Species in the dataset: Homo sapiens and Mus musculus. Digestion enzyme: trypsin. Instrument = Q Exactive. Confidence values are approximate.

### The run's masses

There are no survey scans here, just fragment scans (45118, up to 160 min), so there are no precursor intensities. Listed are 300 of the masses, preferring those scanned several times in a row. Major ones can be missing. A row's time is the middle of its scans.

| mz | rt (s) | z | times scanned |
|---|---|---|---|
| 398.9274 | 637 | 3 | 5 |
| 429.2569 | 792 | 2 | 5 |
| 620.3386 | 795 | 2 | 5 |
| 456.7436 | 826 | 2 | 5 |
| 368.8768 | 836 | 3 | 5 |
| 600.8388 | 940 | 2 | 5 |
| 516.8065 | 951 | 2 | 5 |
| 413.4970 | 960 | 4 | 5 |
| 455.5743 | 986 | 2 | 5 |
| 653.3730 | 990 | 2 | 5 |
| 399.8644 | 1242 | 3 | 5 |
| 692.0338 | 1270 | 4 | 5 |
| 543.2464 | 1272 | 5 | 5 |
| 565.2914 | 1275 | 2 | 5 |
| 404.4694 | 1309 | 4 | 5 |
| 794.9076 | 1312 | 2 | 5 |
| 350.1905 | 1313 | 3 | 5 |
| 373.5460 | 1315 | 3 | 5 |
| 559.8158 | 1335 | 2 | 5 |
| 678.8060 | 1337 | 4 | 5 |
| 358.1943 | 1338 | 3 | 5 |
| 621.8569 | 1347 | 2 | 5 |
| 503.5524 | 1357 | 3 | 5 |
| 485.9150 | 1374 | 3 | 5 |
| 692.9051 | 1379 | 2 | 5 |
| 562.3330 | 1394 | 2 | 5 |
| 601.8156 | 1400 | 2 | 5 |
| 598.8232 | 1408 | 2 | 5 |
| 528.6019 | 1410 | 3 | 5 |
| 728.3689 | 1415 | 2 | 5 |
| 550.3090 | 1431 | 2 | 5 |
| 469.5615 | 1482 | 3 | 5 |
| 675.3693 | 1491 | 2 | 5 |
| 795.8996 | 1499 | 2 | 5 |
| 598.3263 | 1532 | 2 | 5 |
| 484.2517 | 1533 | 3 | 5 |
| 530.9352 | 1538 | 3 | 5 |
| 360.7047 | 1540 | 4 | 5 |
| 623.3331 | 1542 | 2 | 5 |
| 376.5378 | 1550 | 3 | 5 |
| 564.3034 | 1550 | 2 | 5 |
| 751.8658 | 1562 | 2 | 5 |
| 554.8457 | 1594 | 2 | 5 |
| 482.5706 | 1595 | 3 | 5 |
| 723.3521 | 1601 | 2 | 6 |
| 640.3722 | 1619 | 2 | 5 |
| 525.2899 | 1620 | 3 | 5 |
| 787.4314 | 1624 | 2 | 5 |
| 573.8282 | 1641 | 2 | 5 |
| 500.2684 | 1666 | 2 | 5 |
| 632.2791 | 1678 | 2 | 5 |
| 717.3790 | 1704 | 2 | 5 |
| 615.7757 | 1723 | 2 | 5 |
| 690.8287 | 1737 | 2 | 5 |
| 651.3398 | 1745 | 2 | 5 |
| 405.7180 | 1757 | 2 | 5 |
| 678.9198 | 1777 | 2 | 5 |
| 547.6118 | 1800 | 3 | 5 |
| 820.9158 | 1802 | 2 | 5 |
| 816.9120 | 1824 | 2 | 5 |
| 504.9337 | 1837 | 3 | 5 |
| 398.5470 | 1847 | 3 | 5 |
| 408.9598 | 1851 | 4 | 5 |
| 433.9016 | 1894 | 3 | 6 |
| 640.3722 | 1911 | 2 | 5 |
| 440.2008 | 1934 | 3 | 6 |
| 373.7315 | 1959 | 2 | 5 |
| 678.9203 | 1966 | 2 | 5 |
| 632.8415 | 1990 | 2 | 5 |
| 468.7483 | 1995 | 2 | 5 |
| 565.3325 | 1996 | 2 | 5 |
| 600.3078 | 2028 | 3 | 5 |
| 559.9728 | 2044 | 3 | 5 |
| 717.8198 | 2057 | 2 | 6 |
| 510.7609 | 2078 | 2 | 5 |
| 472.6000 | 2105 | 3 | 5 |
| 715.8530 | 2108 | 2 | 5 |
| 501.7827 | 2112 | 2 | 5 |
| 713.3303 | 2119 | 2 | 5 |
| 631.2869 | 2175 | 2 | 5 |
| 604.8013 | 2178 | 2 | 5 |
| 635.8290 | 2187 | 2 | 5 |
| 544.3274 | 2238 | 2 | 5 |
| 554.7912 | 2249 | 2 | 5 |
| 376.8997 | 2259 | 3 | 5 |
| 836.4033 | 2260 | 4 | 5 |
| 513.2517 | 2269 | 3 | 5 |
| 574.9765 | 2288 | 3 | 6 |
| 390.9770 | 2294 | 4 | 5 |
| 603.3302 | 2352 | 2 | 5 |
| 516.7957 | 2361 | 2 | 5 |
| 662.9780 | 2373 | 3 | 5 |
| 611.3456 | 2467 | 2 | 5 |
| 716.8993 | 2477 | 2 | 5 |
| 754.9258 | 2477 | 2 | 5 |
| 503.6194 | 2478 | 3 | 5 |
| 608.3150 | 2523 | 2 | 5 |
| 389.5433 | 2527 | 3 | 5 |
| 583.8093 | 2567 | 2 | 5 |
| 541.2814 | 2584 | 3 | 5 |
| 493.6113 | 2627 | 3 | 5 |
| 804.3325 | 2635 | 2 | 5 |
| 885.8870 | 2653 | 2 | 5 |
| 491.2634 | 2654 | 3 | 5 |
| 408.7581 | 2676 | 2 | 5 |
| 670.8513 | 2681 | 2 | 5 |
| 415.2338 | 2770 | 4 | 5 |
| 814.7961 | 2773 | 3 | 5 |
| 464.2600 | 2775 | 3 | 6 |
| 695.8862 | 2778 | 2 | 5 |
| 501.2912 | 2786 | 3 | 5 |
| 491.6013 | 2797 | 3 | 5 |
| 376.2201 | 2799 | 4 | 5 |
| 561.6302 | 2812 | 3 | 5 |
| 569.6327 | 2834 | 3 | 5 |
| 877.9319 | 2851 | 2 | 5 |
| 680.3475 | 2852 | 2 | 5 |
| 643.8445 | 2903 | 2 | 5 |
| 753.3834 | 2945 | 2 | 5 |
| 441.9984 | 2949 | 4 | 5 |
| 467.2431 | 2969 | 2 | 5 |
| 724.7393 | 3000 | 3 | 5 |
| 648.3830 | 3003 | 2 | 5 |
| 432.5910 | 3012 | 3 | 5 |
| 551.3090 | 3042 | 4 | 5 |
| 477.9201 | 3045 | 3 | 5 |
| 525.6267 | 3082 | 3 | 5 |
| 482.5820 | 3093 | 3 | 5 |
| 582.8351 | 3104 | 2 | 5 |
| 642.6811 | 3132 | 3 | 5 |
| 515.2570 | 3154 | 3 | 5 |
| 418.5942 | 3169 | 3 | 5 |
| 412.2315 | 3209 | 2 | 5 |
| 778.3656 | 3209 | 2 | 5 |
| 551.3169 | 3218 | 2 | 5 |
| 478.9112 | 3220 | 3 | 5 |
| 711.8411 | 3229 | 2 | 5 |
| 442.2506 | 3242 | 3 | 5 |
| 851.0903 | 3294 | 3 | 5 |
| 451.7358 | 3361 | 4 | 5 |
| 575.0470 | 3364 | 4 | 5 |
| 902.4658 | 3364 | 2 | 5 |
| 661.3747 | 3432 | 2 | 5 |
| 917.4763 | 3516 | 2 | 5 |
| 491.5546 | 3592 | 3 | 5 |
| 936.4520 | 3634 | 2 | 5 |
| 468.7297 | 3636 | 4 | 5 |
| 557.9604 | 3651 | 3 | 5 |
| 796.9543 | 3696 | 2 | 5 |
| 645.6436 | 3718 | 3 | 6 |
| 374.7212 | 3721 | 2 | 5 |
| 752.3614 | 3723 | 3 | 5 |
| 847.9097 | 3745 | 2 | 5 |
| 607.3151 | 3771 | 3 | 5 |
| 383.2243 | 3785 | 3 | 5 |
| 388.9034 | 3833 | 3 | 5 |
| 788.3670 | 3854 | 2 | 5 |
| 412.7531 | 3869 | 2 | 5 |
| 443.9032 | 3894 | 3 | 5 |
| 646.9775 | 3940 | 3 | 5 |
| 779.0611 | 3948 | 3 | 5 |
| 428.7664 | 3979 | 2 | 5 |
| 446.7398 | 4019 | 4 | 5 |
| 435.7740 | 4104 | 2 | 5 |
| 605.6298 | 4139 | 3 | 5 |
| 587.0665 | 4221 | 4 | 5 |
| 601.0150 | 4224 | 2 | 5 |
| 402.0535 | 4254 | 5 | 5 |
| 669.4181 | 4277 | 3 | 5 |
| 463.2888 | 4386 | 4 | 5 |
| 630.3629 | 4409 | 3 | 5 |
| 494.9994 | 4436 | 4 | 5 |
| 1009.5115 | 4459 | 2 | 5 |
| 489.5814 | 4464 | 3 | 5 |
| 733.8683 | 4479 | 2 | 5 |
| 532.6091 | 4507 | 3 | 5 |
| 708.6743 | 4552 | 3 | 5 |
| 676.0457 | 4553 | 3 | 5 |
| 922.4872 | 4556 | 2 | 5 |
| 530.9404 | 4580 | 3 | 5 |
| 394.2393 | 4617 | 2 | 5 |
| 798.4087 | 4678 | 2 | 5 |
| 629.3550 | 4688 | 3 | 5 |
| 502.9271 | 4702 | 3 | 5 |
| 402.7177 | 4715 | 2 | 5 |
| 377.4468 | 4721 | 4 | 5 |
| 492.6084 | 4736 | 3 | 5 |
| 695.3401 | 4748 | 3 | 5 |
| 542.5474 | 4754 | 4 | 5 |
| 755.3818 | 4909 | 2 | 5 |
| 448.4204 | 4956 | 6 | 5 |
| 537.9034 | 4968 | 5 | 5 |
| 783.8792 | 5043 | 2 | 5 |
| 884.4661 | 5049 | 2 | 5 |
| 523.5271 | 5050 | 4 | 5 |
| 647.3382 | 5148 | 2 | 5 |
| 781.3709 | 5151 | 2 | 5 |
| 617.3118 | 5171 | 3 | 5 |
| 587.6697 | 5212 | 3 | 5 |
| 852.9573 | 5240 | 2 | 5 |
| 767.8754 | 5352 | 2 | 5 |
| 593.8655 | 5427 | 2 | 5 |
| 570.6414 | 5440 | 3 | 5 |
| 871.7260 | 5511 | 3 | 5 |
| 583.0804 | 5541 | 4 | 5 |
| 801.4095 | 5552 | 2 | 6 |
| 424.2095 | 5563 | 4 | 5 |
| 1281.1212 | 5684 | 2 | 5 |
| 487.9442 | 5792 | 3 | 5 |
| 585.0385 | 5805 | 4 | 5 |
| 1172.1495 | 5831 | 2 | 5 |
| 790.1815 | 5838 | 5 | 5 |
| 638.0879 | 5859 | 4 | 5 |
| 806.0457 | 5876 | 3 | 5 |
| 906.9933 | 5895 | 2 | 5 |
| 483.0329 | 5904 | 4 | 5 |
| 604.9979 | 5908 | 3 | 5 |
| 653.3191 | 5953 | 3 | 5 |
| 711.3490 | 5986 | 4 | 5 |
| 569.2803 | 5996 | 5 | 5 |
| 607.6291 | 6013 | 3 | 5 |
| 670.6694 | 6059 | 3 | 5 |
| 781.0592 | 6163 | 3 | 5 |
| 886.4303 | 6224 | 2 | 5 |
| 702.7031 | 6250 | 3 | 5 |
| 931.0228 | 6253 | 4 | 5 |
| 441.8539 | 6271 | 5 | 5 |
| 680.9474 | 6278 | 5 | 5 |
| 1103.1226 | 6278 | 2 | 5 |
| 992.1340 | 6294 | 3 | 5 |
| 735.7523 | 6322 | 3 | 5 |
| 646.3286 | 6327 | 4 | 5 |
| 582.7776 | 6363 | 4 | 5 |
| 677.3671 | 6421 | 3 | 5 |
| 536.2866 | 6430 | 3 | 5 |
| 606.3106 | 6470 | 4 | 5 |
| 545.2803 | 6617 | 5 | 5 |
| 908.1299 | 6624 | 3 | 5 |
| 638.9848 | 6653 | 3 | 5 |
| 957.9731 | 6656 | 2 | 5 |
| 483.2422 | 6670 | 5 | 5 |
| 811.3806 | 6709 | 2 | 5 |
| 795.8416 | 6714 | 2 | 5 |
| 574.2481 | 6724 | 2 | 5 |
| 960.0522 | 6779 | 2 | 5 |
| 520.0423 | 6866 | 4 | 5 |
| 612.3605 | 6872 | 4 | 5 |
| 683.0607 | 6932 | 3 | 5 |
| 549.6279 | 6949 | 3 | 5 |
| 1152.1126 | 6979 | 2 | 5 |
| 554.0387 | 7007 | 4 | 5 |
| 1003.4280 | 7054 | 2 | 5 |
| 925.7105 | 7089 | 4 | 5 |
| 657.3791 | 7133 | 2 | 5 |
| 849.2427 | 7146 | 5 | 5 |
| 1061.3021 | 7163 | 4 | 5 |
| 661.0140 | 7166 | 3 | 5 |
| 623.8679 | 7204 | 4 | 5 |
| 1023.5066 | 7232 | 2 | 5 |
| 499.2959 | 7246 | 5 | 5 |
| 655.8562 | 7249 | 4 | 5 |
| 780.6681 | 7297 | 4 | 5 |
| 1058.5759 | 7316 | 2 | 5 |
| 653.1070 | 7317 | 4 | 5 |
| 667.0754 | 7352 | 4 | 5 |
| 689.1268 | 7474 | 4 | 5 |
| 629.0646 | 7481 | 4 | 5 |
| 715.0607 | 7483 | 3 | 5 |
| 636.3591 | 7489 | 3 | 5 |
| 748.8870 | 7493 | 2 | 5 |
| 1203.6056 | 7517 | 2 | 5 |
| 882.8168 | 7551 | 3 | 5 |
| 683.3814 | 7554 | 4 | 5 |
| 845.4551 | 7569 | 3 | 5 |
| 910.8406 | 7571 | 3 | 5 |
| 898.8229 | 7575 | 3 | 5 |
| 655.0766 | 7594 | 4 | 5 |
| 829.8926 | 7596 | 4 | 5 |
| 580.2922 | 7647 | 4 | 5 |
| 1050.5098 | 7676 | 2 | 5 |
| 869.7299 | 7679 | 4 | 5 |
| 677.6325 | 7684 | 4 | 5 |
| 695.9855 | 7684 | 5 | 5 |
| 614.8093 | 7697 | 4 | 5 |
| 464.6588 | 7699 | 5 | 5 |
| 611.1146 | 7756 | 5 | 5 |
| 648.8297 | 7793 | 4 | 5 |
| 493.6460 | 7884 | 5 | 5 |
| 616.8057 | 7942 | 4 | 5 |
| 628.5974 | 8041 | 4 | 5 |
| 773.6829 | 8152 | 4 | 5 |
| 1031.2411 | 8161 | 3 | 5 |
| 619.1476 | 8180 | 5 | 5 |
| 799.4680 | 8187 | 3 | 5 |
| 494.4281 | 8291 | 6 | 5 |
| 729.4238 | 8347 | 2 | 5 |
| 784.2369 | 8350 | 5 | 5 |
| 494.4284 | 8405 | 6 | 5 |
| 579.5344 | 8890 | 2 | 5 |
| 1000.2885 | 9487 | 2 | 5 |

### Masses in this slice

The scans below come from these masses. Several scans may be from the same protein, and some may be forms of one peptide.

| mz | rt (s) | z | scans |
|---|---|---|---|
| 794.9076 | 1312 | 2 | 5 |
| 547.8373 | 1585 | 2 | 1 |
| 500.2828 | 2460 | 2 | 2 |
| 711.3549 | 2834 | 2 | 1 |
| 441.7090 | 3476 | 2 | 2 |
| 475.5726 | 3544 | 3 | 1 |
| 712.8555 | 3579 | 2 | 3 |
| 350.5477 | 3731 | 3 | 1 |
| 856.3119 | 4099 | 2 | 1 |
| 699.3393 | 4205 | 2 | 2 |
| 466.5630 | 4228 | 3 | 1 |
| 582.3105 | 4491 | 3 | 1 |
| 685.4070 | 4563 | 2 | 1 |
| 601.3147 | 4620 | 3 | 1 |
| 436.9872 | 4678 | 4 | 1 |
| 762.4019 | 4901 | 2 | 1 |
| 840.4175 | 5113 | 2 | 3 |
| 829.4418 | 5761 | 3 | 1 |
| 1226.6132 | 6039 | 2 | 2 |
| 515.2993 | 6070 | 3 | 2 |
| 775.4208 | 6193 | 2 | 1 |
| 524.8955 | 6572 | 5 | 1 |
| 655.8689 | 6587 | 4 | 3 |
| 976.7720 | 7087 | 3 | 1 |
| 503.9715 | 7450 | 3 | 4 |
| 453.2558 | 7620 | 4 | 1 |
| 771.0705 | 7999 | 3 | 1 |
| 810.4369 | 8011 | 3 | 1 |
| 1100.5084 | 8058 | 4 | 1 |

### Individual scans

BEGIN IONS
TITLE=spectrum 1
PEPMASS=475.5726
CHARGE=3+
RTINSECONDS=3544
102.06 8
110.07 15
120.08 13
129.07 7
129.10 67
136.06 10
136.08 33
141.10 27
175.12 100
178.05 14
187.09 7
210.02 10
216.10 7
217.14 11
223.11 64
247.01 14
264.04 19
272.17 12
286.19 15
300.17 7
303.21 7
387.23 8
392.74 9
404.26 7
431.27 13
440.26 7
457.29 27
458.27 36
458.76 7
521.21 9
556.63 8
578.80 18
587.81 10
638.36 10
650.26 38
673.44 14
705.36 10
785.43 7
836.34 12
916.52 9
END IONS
Proposed sequence: SYEEDQGSKLIR
Confidence: fair, 65%
Fragment assignments:
102.06 immonium E
136.08 immonium Y
175.12 y1
223.11 a2
392.74 y7-NH3^2
458.76 y8^2
578.80 y10-H2O^2
587.81 y10^2
673.44 y6
916.52 y8

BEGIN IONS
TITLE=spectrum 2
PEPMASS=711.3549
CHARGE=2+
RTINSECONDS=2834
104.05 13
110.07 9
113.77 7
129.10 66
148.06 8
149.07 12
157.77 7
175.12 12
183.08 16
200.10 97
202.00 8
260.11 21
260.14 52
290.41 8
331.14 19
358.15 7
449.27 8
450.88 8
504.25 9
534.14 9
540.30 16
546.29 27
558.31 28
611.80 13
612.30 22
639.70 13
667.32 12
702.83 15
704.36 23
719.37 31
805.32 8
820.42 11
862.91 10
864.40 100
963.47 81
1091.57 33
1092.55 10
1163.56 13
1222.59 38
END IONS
Proposed sequence: AQMKVC[+57.0215]SLSNQR
Confidence: firm, 99%
Fragment assignments:
104.05 immonium M
175.12 y1
183.08 b2-NH3
200.10 b2
260.11 internal QM
260.14 internal MK
331.14 b3
504.25 y4
540.30 b5-H2O
546.29 y9^2
558.31 b5
611.80 y10^2
667.32 y11-NH3^2
702.83 parent-NH3^2
704.36 y6
864.40 y7
963.47 y8
1091.57 y9
1222.59 y10

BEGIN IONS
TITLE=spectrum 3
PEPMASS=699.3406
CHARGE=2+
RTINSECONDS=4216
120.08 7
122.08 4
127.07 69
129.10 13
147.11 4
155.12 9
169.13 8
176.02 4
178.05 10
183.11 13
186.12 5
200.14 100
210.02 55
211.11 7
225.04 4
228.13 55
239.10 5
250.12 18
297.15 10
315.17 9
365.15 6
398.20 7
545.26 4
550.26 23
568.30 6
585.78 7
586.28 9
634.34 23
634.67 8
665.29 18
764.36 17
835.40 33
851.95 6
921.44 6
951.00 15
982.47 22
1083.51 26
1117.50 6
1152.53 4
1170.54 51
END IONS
Proposed sequence: NLSTFAVDGKDCK
Confidence: firm, 99%
Fragment assignments:
120.08 immonium F
129.10 y1-H2O
147.11 y1
186.12 internal GK
200.14 a2
211.11 b2-NH3
228.13 b2
250.12 y2
297.15 b3-H2O
315.17 b3
365.15 y3
398.20 b4-H2O
550.26 y5
585.78 y11^2
586.28 y11^2 iso1
665.29 y6
764.36 y7
835.40 y8
982.47 y9
1083.51 y10
1152.53 y11-H2O
1170.54 y11

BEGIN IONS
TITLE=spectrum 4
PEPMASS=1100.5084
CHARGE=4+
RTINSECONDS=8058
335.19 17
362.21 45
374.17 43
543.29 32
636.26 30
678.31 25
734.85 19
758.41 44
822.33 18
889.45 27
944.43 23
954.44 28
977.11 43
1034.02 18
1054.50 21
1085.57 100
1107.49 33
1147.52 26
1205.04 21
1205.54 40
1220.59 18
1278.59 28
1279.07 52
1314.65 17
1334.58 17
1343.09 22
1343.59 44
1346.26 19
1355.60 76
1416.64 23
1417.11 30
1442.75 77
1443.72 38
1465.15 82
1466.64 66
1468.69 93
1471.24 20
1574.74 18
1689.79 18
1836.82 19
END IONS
Proposed sequence: TFLYSEEQKDNIPFEFDADSLAFDMENDPVMGTHKSTK isolated at M+2
Confidence: good, 90%
Fragment assignments:
335.19 y3
362.21 b3
374.17 internal PFE
543.29 y10^2
636.26 internal PFEFD
678.31 b11^2
734.85 b12^2
758.41 y7
889.45 y8
954.44 y17^2
977.11 y26^3
1054.50 y19^2
1085.57 y10
1147.52 y21^2
1205.04 y22^2
1205.54 y22^2 iso1
1278.59 y23^2
1314.65 y12
1334.58 y24-NH3^2
1343.09 y24^2
1343.59 y24^2 iso1
1355.60 b11
1416.64 y25^2
1465.15 y26^2
1468.69 b12
1574.74 y14
1689.79 y15
1836.82 y16

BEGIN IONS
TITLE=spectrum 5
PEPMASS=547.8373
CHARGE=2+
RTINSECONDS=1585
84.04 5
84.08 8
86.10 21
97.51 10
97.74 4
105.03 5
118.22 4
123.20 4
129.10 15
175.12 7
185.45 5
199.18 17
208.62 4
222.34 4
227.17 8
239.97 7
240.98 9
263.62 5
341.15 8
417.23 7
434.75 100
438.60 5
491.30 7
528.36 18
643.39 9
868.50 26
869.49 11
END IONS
Proposed sequence: LLPQDPKKR
Confidence: firm, 99%
Fragment assignments:
84.04 immonium Q-NH3
84.08 immonium K-NH3
86.10 immonium L/I
175.12 y1
199.18 a2
227.17 b2
341.15 internal PQD
434.75 y7^2
491.30 y8^2
528.36 y4
643.39 y5
868.50 y7

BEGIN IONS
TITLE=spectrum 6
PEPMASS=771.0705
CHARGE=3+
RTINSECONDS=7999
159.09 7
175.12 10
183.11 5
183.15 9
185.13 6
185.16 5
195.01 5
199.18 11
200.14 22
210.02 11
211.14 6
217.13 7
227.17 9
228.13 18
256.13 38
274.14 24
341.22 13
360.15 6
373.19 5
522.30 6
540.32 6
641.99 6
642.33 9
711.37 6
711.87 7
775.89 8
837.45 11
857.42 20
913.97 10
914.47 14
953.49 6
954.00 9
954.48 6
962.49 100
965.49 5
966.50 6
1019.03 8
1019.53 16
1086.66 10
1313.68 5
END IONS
Proposed sequence: SSVLPLYENTFQELQVMRR isolated at M+1
Confidence: good, 90%
Fragment assignments:
175.12 y1
183.15 internal LP-CO
200.14 internal QV-CO
211.14 internal LP
228.13 internal QV
256.13 b3-H2O
274.14 b3
341.22 internal LQV
711.37 y11^2
711.87 y11^2 iso1
775.89 y12^2
857.42 y13^2
913.97 y14^2
914.47 y14^2 iso1
953.49 y15-H2O^2
954.00 y15-H2O^2 iso1
962.49 y15^2
1019.03 y16^2
1019.53 y16^2 iso1

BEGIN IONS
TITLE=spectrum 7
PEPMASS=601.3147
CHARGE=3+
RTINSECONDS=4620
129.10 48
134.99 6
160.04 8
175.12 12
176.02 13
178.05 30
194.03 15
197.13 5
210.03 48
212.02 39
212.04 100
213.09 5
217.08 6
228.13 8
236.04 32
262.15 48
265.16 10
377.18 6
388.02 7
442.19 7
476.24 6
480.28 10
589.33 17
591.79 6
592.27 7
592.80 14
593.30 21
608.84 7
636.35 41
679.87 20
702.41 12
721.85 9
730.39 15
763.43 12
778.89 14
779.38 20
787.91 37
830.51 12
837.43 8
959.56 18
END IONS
Proposed sequence: AGVDTSPDTQKILVDSR
Confidence: firm, 99%
Fragment assignments:
175.12 y1
228.13 b3
262.15 y2
377.18 y3
442.19 internal PDTQ
476.24 y4
589.33 y5
636.35 y11^2
679.87 y12^2
702.41 y6
730.39 y13^2
778.89 y14-H2O^2
787.91 y14^2
830.51 y7
837.43 y15^2

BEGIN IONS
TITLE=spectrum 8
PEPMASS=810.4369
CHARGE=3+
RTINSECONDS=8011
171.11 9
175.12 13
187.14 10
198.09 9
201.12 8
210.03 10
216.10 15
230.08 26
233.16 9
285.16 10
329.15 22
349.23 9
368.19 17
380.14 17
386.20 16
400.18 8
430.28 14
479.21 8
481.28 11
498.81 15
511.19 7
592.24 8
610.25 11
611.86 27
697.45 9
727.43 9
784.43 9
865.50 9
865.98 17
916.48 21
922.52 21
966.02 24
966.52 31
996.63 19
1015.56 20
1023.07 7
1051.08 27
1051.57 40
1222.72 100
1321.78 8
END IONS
Proposed sequence: GINTLVTYDMVPEPKIIDAALR
Confidence: good, 90%
Fragment assignments:
171.11 b2
175.12 y1
198.09 internal NT-H2O
201.12 internal VT
216.10 internal NT
285.16 b3
368.19 b4-H2O
380.14 internal TYD
386.20 b4
430.28 y4
479.21 internal VTYD
481.28 b5-H2O
498.81 y9^2
511.19 internal TYDM
611.86 y11^2
784.43 y14^2
916.48 y16^2
966.02 y17^2
966.52 y17^2 iso1
996.63 y9
1222.72 y11
1321.78 y12

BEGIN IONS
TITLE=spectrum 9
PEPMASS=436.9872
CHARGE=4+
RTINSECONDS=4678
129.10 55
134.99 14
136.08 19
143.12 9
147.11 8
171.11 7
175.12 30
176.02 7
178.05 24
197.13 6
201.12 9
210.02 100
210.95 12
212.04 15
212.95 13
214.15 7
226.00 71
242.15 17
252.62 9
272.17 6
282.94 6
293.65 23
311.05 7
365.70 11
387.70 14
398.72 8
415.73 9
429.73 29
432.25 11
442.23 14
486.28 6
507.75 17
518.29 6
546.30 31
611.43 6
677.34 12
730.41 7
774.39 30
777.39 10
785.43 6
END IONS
Proposed sequence: HAGHTLLQIPMGGKER
Confidence: firm, 99%
Fragment assignments:
175.12 y1
252.62 b5^2
365.70 b7^2
387.70 y7^2
429.73 b8^2
432.25 y3
486.28 b9^2
546.30 y5
677.34 y6
774.39 y7

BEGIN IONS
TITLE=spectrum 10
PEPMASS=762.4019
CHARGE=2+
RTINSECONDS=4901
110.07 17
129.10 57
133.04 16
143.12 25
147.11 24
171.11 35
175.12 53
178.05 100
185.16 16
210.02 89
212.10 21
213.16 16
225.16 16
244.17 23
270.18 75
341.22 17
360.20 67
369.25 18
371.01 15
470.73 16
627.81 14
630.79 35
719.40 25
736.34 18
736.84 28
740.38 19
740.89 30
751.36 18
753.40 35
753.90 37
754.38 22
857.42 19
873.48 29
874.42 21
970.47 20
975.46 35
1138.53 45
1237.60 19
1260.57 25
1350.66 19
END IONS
Proposed sequence: GIVVYTGDRTVMGR
Confidence: good, 90%
Fragment assignments:
143.12 a2
171.11 b2
175.12 y1
270.18 b3
369.25 b4
627.81 y11^2
719.40 y6
753.40 parent-H2O^2
753.90 parent-H2O^2 iso1
874.42 y8-NH3
975.46 y9-NH3
1138.53 y10-NH3
1237.60 y11-NH3

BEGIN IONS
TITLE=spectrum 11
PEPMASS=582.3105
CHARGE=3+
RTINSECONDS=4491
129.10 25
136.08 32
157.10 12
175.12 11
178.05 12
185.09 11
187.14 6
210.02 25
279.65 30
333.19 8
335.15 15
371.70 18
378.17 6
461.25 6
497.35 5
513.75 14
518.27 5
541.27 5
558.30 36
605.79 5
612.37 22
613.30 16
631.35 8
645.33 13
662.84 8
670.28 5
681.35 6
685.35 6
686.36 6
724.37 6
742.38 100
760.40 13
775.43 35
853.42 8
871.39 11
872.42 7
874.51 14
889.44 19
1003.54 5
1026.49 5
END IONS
Proposed sequence: KVAVVDYVEPSPQGTR
Confidence: firm, 99%
Fragment assignments:
136.08 immonium Y
157.10 internal PS-CO
175.12 y1
185.09 internal PS
279.65 y5^2
333.19 y3
371.70 y7^2
378.17 internal VDY
461.25 y4
497.35 b5
541.27 y5-NH3
558.30 y5
612.37 b6
645.33 y6
724.37 y7-H2O
742.38 y7
775.43 b7
853.42 y8-H2O
874.51 b8
1003.54 b9

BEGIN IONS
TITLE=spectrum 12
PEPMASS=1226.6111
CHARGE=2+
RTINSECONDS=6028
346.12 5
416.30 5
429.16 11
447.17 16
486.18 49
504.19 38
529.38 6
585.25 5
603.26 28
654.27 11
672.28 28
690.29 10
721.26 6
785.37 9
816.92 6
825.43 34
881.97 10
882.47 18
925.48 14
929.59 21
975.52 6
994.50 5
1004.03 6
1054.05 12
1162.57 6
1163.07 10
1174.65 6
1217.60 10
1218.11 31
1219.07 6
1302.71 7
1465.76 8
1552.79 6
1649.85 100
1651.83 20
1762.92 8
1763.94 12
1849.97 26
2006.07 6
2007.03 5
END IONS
Proposed sequence: [+42.0106]-STDTGVSLPSYEEDQGSKLIRK
Confidence: firm, 99%
Fragment assignments:
346.12 b3
416.30 y3
429.16 b4-H2O
447.17 b4
486.18 b5-H2O
504.19 b5
529.38 y4
585.25 b6-H2O
603.26 b6
672.28 b7-H2O
690.29 b7
721.26 internal PSYEED
785.37 b8-H2O
816.92 y14-NH3^2
825.43 y14^2
881.97 y15^2
882.47 y15^2 iso1
925.48 y16^2
929.59 y8
1054.05 y19^2
1217.60 parent-H2O^2
1218.11 parent-NH3^2
1302.71 y11
1465.76 y12
1552.79 y13
1649.85 y14
1762.92 y15
1763.94 y15 iso1
1849.97 y16
2006.07 y18

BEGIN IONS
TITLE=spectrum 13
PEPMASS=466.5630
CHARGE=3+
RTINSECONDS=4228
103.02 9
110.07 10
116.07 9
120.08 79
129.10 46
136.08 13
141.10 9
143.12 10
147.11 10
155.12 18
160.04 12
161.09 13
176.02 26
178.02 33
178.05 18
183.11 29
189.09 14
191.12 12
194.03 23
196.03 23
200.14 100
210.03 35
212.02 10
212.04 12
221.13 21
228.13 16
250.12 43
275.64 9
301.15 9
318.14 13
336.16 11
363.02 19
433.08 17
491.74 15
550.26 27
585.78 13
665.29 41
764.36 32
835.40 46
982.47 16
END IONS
Same neutral mass as scan 3, in a different charge state and at about the same time. Shared peaks include that scan's y1, y2, y5, y6, y7, y8, y9 and y11^2.
Proposed sequence: NLSTFAVDGKDCK
Confidence: firm, 99%
Fragment assignments:
120.08 immonium F
129.10 y1-H2O
147.11 y1
161.09 internal ST-CO
189.09 internal ST
200.14 a2
228.13 b2
250.12 y2
275.64 y5^2
301.15 internal DGK
318.14 internal STF-H2O
336.16 internal STF
491.74 y9^2
550.26 y5
585.78 y11^2
665.29 y6
764.36 y7
835.40 y8
982.47 y9

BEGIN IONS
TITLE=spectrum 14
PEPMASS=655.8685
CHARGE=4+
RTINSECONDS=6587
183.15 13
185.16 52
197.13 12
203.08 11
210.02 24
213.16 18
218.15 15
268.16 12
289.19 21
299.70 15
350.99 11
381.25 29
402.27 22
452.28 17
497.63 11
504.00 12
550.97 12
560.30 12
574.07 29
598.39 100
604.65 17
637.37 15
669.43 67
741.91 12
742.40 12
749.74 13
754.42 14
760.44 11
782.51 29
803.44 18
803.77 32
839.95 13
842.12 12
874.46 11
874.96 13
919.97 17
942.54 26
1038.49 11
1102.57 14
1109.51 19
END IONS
Proposed sequence: VLKEFHQAGKPIGLC[+57.0215]C[+57.0215]IAPVLAAK
Confidence: good, 90%
Fragment assignments:
185.16 a2
197.13 internal PV
213.16 b2
218.15 y2
268.16 internal PIG
289.19 y3
299.70 y6^2
381.25 internal PIGL
402.27 y4
452.28 b4-H2O
560.30 b15^3
598.39 y6
669.43 y7
741.91 y14^2
754.42 b6
782.51 y8
803.44 y22^3
803.77 y22^3 iso1
839.95 b15^2
919.97 b16^2
942.54 y9
1102.57 y10

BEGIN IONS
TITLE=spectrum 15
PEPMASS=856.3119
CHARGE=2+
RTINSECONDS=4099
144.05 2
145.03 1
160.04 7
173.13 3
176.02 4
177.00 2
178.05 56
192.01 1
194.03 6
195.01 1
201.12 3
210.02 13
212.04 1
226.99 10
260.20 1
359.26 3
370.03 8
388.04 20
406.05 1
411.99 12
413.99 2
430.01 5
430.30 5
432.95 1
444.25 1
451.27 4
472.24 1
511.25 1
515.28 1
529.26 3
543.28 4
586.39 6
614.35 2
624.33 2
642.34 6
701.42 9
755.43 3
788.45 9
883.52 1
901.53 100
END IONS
Proposed sequence: no peptide assigned

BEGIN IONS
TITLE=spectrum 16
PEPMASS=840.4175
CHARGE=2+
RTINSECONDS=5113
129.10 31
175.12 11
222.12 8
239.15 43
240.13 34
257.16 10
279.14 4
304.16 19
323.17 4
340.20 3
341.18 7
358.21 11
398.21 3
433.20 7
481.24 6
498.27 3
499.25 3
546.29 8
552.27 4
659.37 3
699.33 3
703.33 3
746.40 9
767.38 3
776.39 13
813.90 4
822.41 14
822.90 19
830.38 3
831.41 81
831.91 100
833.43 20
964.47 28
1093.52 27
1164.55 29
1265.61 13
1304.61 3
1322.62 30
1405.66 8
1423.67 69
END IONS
Proposed sequence: QKIPEMIDYEGTQK
Confidence: speculative, 35%
Fragment assignments:
129.10 y1-H2O
239.15 b2-H2O
240.13 b2-NH3
257.16 b2
358.21 y3-H2O
703.33 b12^2
776.39 y13^2
831.41 parent-H2O^2
831.91 parent-NH3^2
1304.61 b11
1405.66 b12
1423.67 y12

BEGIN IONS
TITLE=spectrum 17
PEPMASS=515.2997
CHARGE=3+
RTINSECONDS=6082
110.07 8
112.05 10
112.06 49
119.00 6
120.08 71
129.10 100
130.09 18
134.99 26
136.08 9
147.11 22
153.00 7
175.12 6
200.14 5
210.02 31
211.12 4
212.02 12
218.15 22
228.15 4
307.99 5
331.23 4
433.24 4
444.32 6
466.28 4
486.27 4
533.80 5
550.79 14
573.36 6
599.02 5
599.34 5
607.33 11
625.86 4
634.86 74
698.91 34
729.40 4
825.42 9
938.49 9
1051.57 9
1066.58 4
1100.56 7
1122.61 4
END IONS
Proposed sequence: FKARPELEELLAK
Confidence: firm, 99%
Fragment assignments:
120.08 immonium F
129.10 y1-H2O
130.09 y1-NH3
147.11 y1
200.14 y2-H2O
218.15 y2
228.15 internal AR
331.23 y3
444.32 y4
466.28 y12^3
486.27 b8^2
550.79 b9^2
573.36 y5
599.34 y10^2
607.33 b10^2
625.86 y11-H2O^2
634.86 y11^2
698.91 y12^2
729.40 b6
1100.56 b9

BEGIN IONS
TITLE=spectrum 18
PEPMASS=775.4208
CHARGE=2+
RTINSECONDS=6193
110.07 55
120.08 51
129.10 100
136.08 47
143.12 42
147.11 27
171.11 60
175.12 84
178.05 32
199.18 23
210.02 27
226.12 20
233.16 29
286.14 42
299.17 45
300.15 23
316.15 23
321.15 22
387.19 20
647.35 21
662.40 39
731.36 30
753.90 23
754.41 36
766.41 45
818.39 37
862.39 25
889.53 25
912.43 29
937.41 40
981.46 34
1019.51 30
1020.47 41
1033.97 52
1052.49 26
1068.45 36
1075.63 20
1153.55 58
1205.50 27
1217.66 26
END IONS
Proposed sequence: [+42.0106]-TTATRQEVLGLYR
Confidence: tentative, 60%
Fragment assignments:
136.08 immonium Y
175.12 y1
316.15 b3
321.15 y2-NH3
766.41 parent-H2O^2
912.43 b8-NH3
1217.66 y10-NH3
Further peaks fit a co-eluting peptide: DGLTDVYNKIHMGSC[+57.0215]AENTAK, 3+, precursor 775.36. Ions: y1 147.11, b3 286.14, b4 387.19, y9 937.41, y10 1068.45, y11 1205.50

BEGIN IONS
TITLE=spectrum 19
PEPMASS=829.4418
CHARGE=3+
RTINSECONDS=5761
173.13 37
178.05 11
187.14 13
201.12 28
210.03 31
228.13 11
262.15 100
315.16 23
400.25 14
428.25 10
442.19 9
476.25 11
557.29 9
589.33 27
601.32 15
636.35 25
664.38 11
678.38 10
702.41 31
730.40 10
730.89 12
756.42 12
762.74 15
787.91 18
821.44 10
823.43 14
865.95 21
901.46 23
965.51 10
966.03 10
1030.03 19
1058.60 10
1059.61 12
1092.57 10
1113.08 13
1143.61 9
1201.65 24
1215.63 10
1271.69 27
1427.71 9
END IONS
Against scan 7, the neutral mass is about 684.38 Da heavier. Shared peaks include scan 7's y2, y4, y5, y6, y11^2, y13^2 and y14^2.
Proposed sequence: SLNLEKAGVDTSPDTQKILVDSR
Confidence: firm, 99%
Fragment assignments:
173.13 a2
201.12 b2
228.13 internal LN
262.15 y2
315.16 b3
400.25 a4
428.25 b4
442.19 internal PDTQ
476.25 y4
557.29 b5
589.33 y5
636.35 y11^2
702.41 y6
730.40 y13^2
756.42 b7
762.74 y21^3
787.91 y14^2
823.43 parent-H2O^3
865.95 y16^2
901.46 y17^2
965.51 y18^2
1030.03 y19^2
1059.61 y9
1113.08 b21^2
1143.61 y21^2
1215.63 b12
1271.69 y11
1427.71 b14

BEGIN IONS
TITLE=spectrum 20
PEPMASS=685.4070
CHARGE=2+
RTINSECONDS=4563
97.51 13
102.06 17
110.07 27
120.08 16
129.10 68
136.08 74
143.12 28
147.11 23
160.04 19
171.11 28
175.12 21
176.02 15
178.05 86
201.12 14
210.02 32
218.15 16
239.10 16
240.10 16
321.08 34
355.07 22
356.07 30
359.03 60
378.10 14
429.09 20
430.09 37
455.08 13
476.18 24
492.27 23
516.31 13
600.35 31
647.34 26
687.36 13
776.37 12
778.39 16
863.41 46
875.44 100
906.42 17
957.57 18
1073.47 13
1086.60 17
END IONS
Proposed sequence: AVIEAEKIAQVAK
Confidence: firm, 99%
Fragment assignments:
102.06 immonium E
129.10 y1-H2O
143.12 a2
147.11 y1
171.11 b2
201.12 y2-NH3
218.15 y2
516.31 y5
600.35 y11^2
957.57 y9
1086.60 y10

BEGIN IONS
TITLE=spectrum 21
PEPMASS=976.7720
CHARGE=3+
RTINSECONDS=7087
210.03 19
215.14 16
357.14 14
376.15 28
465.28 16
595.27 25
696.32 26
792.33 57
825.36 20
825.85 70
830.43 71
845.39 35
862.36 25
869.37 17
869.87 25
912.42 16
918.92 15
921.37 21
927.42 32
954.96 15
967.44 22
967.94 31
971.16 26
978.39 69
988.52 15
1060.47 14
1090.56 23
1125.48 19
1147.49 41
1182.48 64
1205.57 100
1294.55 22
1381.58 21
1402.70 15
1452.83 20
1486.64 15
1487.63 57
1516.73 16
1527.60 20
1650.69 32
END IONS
Proposed sequence: SSSLGRELPYDPVDTEGFGEGGDMQER
Confidence: good, 90%
Fragment assignments:
376.15 internal PYD
792.33 y7
830.43 b8
862.36 y16^2
921.37 y8
967.44 b18-NH3^2
967.94 b18-NH3^2 iso1
978.39 y9
1060.47 b20-NH3^2
1090.56 b10
1182.48 y11
1205.57 b11
1516.73 b14
1527.60 y14

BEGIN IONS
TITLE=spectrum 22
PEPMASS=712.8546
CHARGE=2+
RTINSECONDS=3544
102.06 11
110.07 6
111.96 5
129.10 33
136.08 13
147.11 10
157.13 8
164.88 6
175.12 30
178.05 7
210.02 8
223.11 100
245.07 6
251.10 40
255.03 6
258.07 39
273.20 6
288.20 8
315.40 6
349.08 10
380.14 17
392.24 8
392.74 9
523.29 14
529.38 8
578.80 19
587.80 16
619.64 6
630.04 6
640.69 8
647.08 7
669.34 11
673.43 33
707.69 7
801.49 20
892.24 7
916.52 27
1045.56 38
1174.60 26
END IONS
Proposed sequence: SYEEDQGSKLIR
Confidence: firm, 99%
Fragment assignments:
102.06 immonium E
136.08 immonium Y
175.12 y1
223.11 a2
251.10 b2
288.20 y2
380.14 b3
392.24 y7-H2O^2
392.74 y7-NH3^2
523.29 y9^2
529.38 y4
578.80 y10-H2O^2
587.80 y10^2
669.34 y11^2
673.43 y6
801.49 y7
916.52 y8
1045.56 y9
1174.60 y10

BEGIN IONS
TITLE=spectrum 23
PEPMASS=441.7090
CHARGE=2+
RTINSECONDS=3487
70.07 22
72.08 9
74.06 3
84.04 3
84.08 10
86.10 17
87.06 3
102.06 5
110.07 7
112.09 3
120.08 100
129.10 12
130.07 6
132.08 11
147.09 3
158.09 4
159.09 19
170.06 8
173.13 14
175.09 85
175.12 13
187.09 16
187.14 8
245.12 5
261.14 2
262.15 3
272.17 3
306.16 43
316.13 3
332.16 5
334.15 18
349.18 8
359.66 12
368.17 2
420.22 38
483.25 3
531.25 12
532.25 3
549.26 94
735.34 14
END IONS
Proposed sequence: FWSSAER
Confidence: fair, 80%
Fragment assignments:
84.04 immonium E-H2O
102.06 immonium E
112.09 immonium R-NH3
120.08 immonium F
158.09 y1-NH3
159.09 immonium W
175.12 y1
306.16 a2
334.15 b2
359.66 y6-NH3^2
368.17 y6^2
531.25 y5-H2O
549.26 y5
735.34 y6

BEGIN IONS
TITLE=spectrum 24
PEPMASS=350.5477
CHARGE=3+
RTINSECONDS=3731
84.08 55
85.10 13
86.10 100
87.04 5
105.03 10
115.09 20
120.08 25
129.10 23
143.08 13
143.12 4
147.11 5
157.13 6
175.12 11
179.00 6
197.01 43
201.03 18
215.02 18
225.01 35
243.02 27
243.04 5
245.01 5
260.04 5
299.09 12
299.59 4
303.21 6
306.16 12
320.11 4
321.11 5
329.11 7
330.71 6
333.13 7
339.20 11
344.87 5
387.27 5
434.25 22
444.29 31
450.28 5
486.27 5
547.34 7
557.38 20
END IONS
Proposed sequence: KINFLMRK
Confidence: firm, 99%
Fragment assignments:
84.08 immonium K-NH3
86.10 immonium L/I
120.08 immonium F
129.10 y1-H2O
147.11 y1
303.21 y2
339.20 b3-NH3
344.87 parent-NH3^3
434.25 y3
486.27 b4-NH3
547.34 y4

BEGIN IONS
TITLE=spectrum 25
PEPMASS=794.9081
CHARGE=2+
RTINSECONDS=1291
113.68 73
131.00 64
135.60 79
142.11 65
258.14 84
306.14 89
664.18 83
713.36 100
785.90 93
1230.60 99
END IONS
Proposed sequence: EKTPDEKKDEIEK
Confidence: tentative, 60%
Fragment assignments:
258.14 b2
785.90 parent-H2O^2
1230.60 y10

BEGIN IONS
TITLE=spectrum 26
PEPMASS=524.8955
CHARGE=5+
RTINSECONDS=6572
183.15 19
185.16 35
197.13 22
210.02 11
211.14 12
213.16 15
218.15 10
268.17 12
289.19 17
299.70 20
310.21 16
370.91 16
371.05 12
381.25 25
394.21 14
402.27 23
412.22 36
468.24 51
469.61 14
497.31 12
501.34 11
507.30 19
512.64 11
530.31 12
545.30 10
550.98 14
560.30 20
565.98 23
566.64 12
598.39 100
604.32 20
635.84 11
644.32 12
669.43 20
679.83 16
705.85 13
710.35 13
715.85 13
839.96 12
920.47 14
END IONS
The same neutral mass as scan 14, at another charge and at about the same time. The peaks in common include scan 14's b15^2, b15^3, y2, y3, y4, y6, y6^2 and y7.
Proposed sequence: VLKEFHQAGKPIGLC[+57.0215]C[+57.0215]IAPVLAAK
Confidence: good, 90%
Fragment assignments:
185.16 a2
213.16 b2
218.15 y2
268.17 internal PIG
289.19 y3
299.70 y6^2
310.21 internal PVL
381.25 internal PIGL
402.27 y4
501.34 y5
560.30 b15^3
598.39 y6
669.43 y7
839.96 b15^2

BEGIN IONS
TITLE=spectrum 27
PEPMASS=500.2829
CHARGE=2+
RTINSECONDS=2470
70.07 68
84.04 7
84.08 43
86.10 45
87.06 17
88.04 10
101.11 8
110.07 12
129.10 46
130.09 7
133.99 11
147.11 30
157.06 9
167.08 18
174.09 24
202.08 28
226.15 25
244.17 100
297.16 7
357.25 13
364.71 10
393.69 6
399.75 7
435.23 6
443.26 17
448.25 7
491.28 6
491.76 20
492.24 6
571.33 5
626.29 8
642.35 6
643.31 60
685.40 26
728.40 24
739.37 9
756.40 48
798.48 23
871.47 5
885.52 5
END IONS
Proposed sequence: NSIGRDIPK
Confidence: firm, 99%
Fragment assignments:
70.07 immonium P
84.08 immonium K-NH3
86.10 immonium L/I
87.06 a1
88.04 immonium D
101.11 immonium K
129.10 y1-H2O
130.09 y1-NH3
147.11 y1
174.09 a2
202.08 b2
226.15 y2-H2O
244.17 y2
297.16 b3-H2O
357.25 y3
399.75 y7^2
443.26 y8^2
491.28 parent-H2O^2
491.76 parent-NH3^2
626.29 b6-NH3
643.31 b6
685.40 y6
728.40 a7
739.37 b7-NH3
756.40 b7
798.48 y7
885.52 y8

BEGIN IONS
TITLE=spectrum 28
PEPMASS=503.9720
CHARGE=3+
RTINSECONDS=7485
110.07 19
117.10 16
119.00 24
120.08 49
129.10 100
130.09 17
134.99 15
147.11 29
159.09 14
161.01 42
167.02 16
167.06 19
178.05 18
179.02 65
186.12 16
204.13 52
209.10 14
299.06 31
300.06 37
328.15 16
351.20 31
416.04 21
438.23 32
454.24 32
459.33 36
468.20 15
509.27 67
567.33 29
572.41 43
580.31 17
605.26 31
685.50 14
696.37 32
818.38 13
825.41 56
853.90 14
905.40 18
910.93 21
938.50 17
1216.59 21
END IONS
Proposed sequence: ARPELEELLAKLK
Confidence: firm, 99%
Fragment assignments:
129.10 y1-H2O
130.09 y1-NH3
147.11 y1
454.24 b4
459.33 y4
567.33 b5
572.41 y5
685.50 y6
696.37 b6
825.41 b7
938.50 b8
Further peaks fit a co-eluting peptide: VC[+57.0215]HAHPTLSEAFREANLAASFGK, 5+, precursor 503.45. Ions: y2 204.13, y3 351.20, y4 438.23, b4 468.20, y5 509.27, y6 580.31, b5 605.26

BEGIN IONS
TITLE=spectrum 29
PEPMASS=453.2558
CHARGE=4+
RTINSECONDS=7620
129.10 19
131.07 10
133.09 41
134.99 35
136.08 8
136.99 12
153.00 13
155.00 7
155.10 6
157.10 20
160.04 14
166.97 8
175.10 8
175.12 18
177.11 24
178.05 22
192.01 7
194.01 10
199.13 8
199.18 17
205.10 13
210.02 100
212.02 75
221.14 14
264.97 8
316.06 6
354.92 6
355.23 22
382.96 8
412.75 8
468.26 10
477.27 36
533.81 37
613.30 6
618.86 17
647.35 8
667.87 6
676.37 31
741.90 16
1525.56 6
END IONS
Proposed sequence: ILTMDGLIEDIKHRR
Confidence: firm, 99%
Fragment assignments:
175.12 y1
199.18 a2
355.23 y5^2
412.75 y6^2
468.26 y7-H2O^2
477.27 y7^2
533.81 y8^2
613.30 b6-H2O
618.86 y10^2
667.87 y11-NH3^2
676.37 y11^2
741.90 y12^2

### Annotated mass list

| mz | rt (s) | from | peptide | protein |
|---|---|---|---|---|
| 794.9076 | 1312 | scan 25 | EKTPDEKKDEIEK (uncertain) | MRPL1, if the peptide is right |
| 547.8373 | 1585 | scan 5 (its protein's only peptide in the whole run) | LLPQDPKKR | GSTZ1 (rests on one peptide) |
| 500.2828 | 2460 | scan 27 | NSIGRDIPK | MRPL1 |
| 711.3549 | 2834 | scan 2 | AQMKVC[+57.0215]SLSNQR | ITPRID2 |
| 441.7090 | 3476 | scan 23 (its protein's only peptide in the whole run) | FWSSAER (uncertain) | Dcun1d4, if the peptide is right (rests on one peptide) |
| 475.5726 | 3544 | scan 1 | SYEEDQGSKLIR (uncertain) | HIGD1A, if the peptide is right |
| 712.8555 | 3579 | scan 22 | SYEEDQGSKLIR | HIGD1A |
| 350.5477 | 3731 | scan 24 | KINFLMRK | MRPS21 |
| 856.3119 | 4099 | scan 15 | not assigned | - |
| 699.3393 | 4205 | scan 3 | NLSTFAVDGKDCK | GATD3 |
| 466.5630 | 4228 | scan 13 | NLSTFAVDGKDCK | GATD3 |
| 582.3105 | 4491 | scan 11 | KVAVVDYVEPSPQGTR | TXNRD2 |
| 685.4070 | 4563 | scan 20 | AVIEAEKIAQVAK | ERLIN1 |
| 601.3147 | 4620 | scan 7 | AGVDTSPDTQKILVDSR | TXNRD2 |
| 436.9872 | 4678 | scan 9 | HAGHTLLQIPMGGKER | NOA1 |
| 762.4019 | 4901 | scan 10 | GIVVYTGDRTVMGR | ATP1A1 |
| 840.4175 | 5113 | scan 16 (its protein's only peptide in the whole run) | QKIPEMIDYEGTQK (only a guess) | DNAH2, if the peptide is right (rests on one peptide) |
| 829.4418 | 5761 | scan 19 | SLNLEKAGVDTSPDTQKILVDSR | TXNRD2 |
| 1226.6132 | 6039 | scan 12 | [+42.0106]-STDTGVSLPSYEEDQGSKLIRK | HIGD1A |
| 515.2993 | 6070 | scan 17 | FKARPELEELLAK | MRPL48 |
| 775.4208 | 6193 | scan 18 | [+42.0106]-TTATRQEVLGLYR (uncertain) | LYRM1, if the peptide is right |
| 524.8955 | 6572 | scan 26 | VLKEFHQAGKPIGLC[+57.0215]C[+57.0215]IAPVLAAK | GATD3 |
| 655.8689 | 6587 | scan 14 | VLKEFHQAGKPIGLC[+57.0215]C[+57.0215]IAPVLAAK | GATD3 |
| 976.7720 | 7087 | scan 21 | SSSLGRELPYDPVDTEGFGEGGDMQER | NOA1 |
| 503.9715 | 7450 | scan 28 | ARPELEELLAKLK | MRPL48 |
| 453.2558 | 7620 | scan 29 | ILTMDGLIEDIKHRR | MRPS21 |
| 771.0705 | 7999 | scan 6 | SSVLPLYENTFQELQVMRR isolated at M+1 | ITPRID2 |
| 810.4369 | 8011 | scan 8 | GINTLVTYDMVPEPKIIDAALR | COX5A |
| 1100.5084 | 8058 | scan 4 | TFLYSEEQKDNIPFEFDADSLAFDMENDPVMGTHKSTK isolated at M+2 | NOA1 |

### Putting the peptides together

- Scans 2 and 6: 2 peptides of Protein ITPRID2 (ITPRID2, P28290). These scans cover residues 698-709 and 948-966 of its 1259 residues.
- Scans 3, 13, 14 and 26: 2 peptides of Glutamine amidotransferase-like class 1 domain-containing protein 3, mitochondrial (GATD3, P0DPI2). These scans cover residues 142-154 and 162-185 of its 268 residues.
- Scans 4, 9 and 21: 3 peptides of Nitric oxide-associated protein 1 (NOA1, Q8NC60). These scans cover residues 45-71, 442-479 and 581-596 of its 698 residues.
- Scans 7, 11 and 19: 3 peptides of Thioredoxin reductase 2, mitochondrial (TXNRD2, Q9NNW7). These scans cover residues 64-79 and 324-346 of its 524 residues.
- Scans 12 and 22: 2 peptides of HIG1 domain family member 1A, mitochondrial (HIGD1A, Q9Y241). These scans cover residues 2-23 of its 93 residues. Scan 1 may belong here too.
- Scans 17 and 28: 2 peptides of Large ribosomal subunit protein mL48 (MRPL48, Q96GC5). These scans cover residues 198-212 of its 212 residues.
- Scans 24 and 29: 2 peptides of Small ribosomal subunit protein bS21m (MRPS21, P82921). These scans cover residues 29-43 and 71-78 of its 87 residues.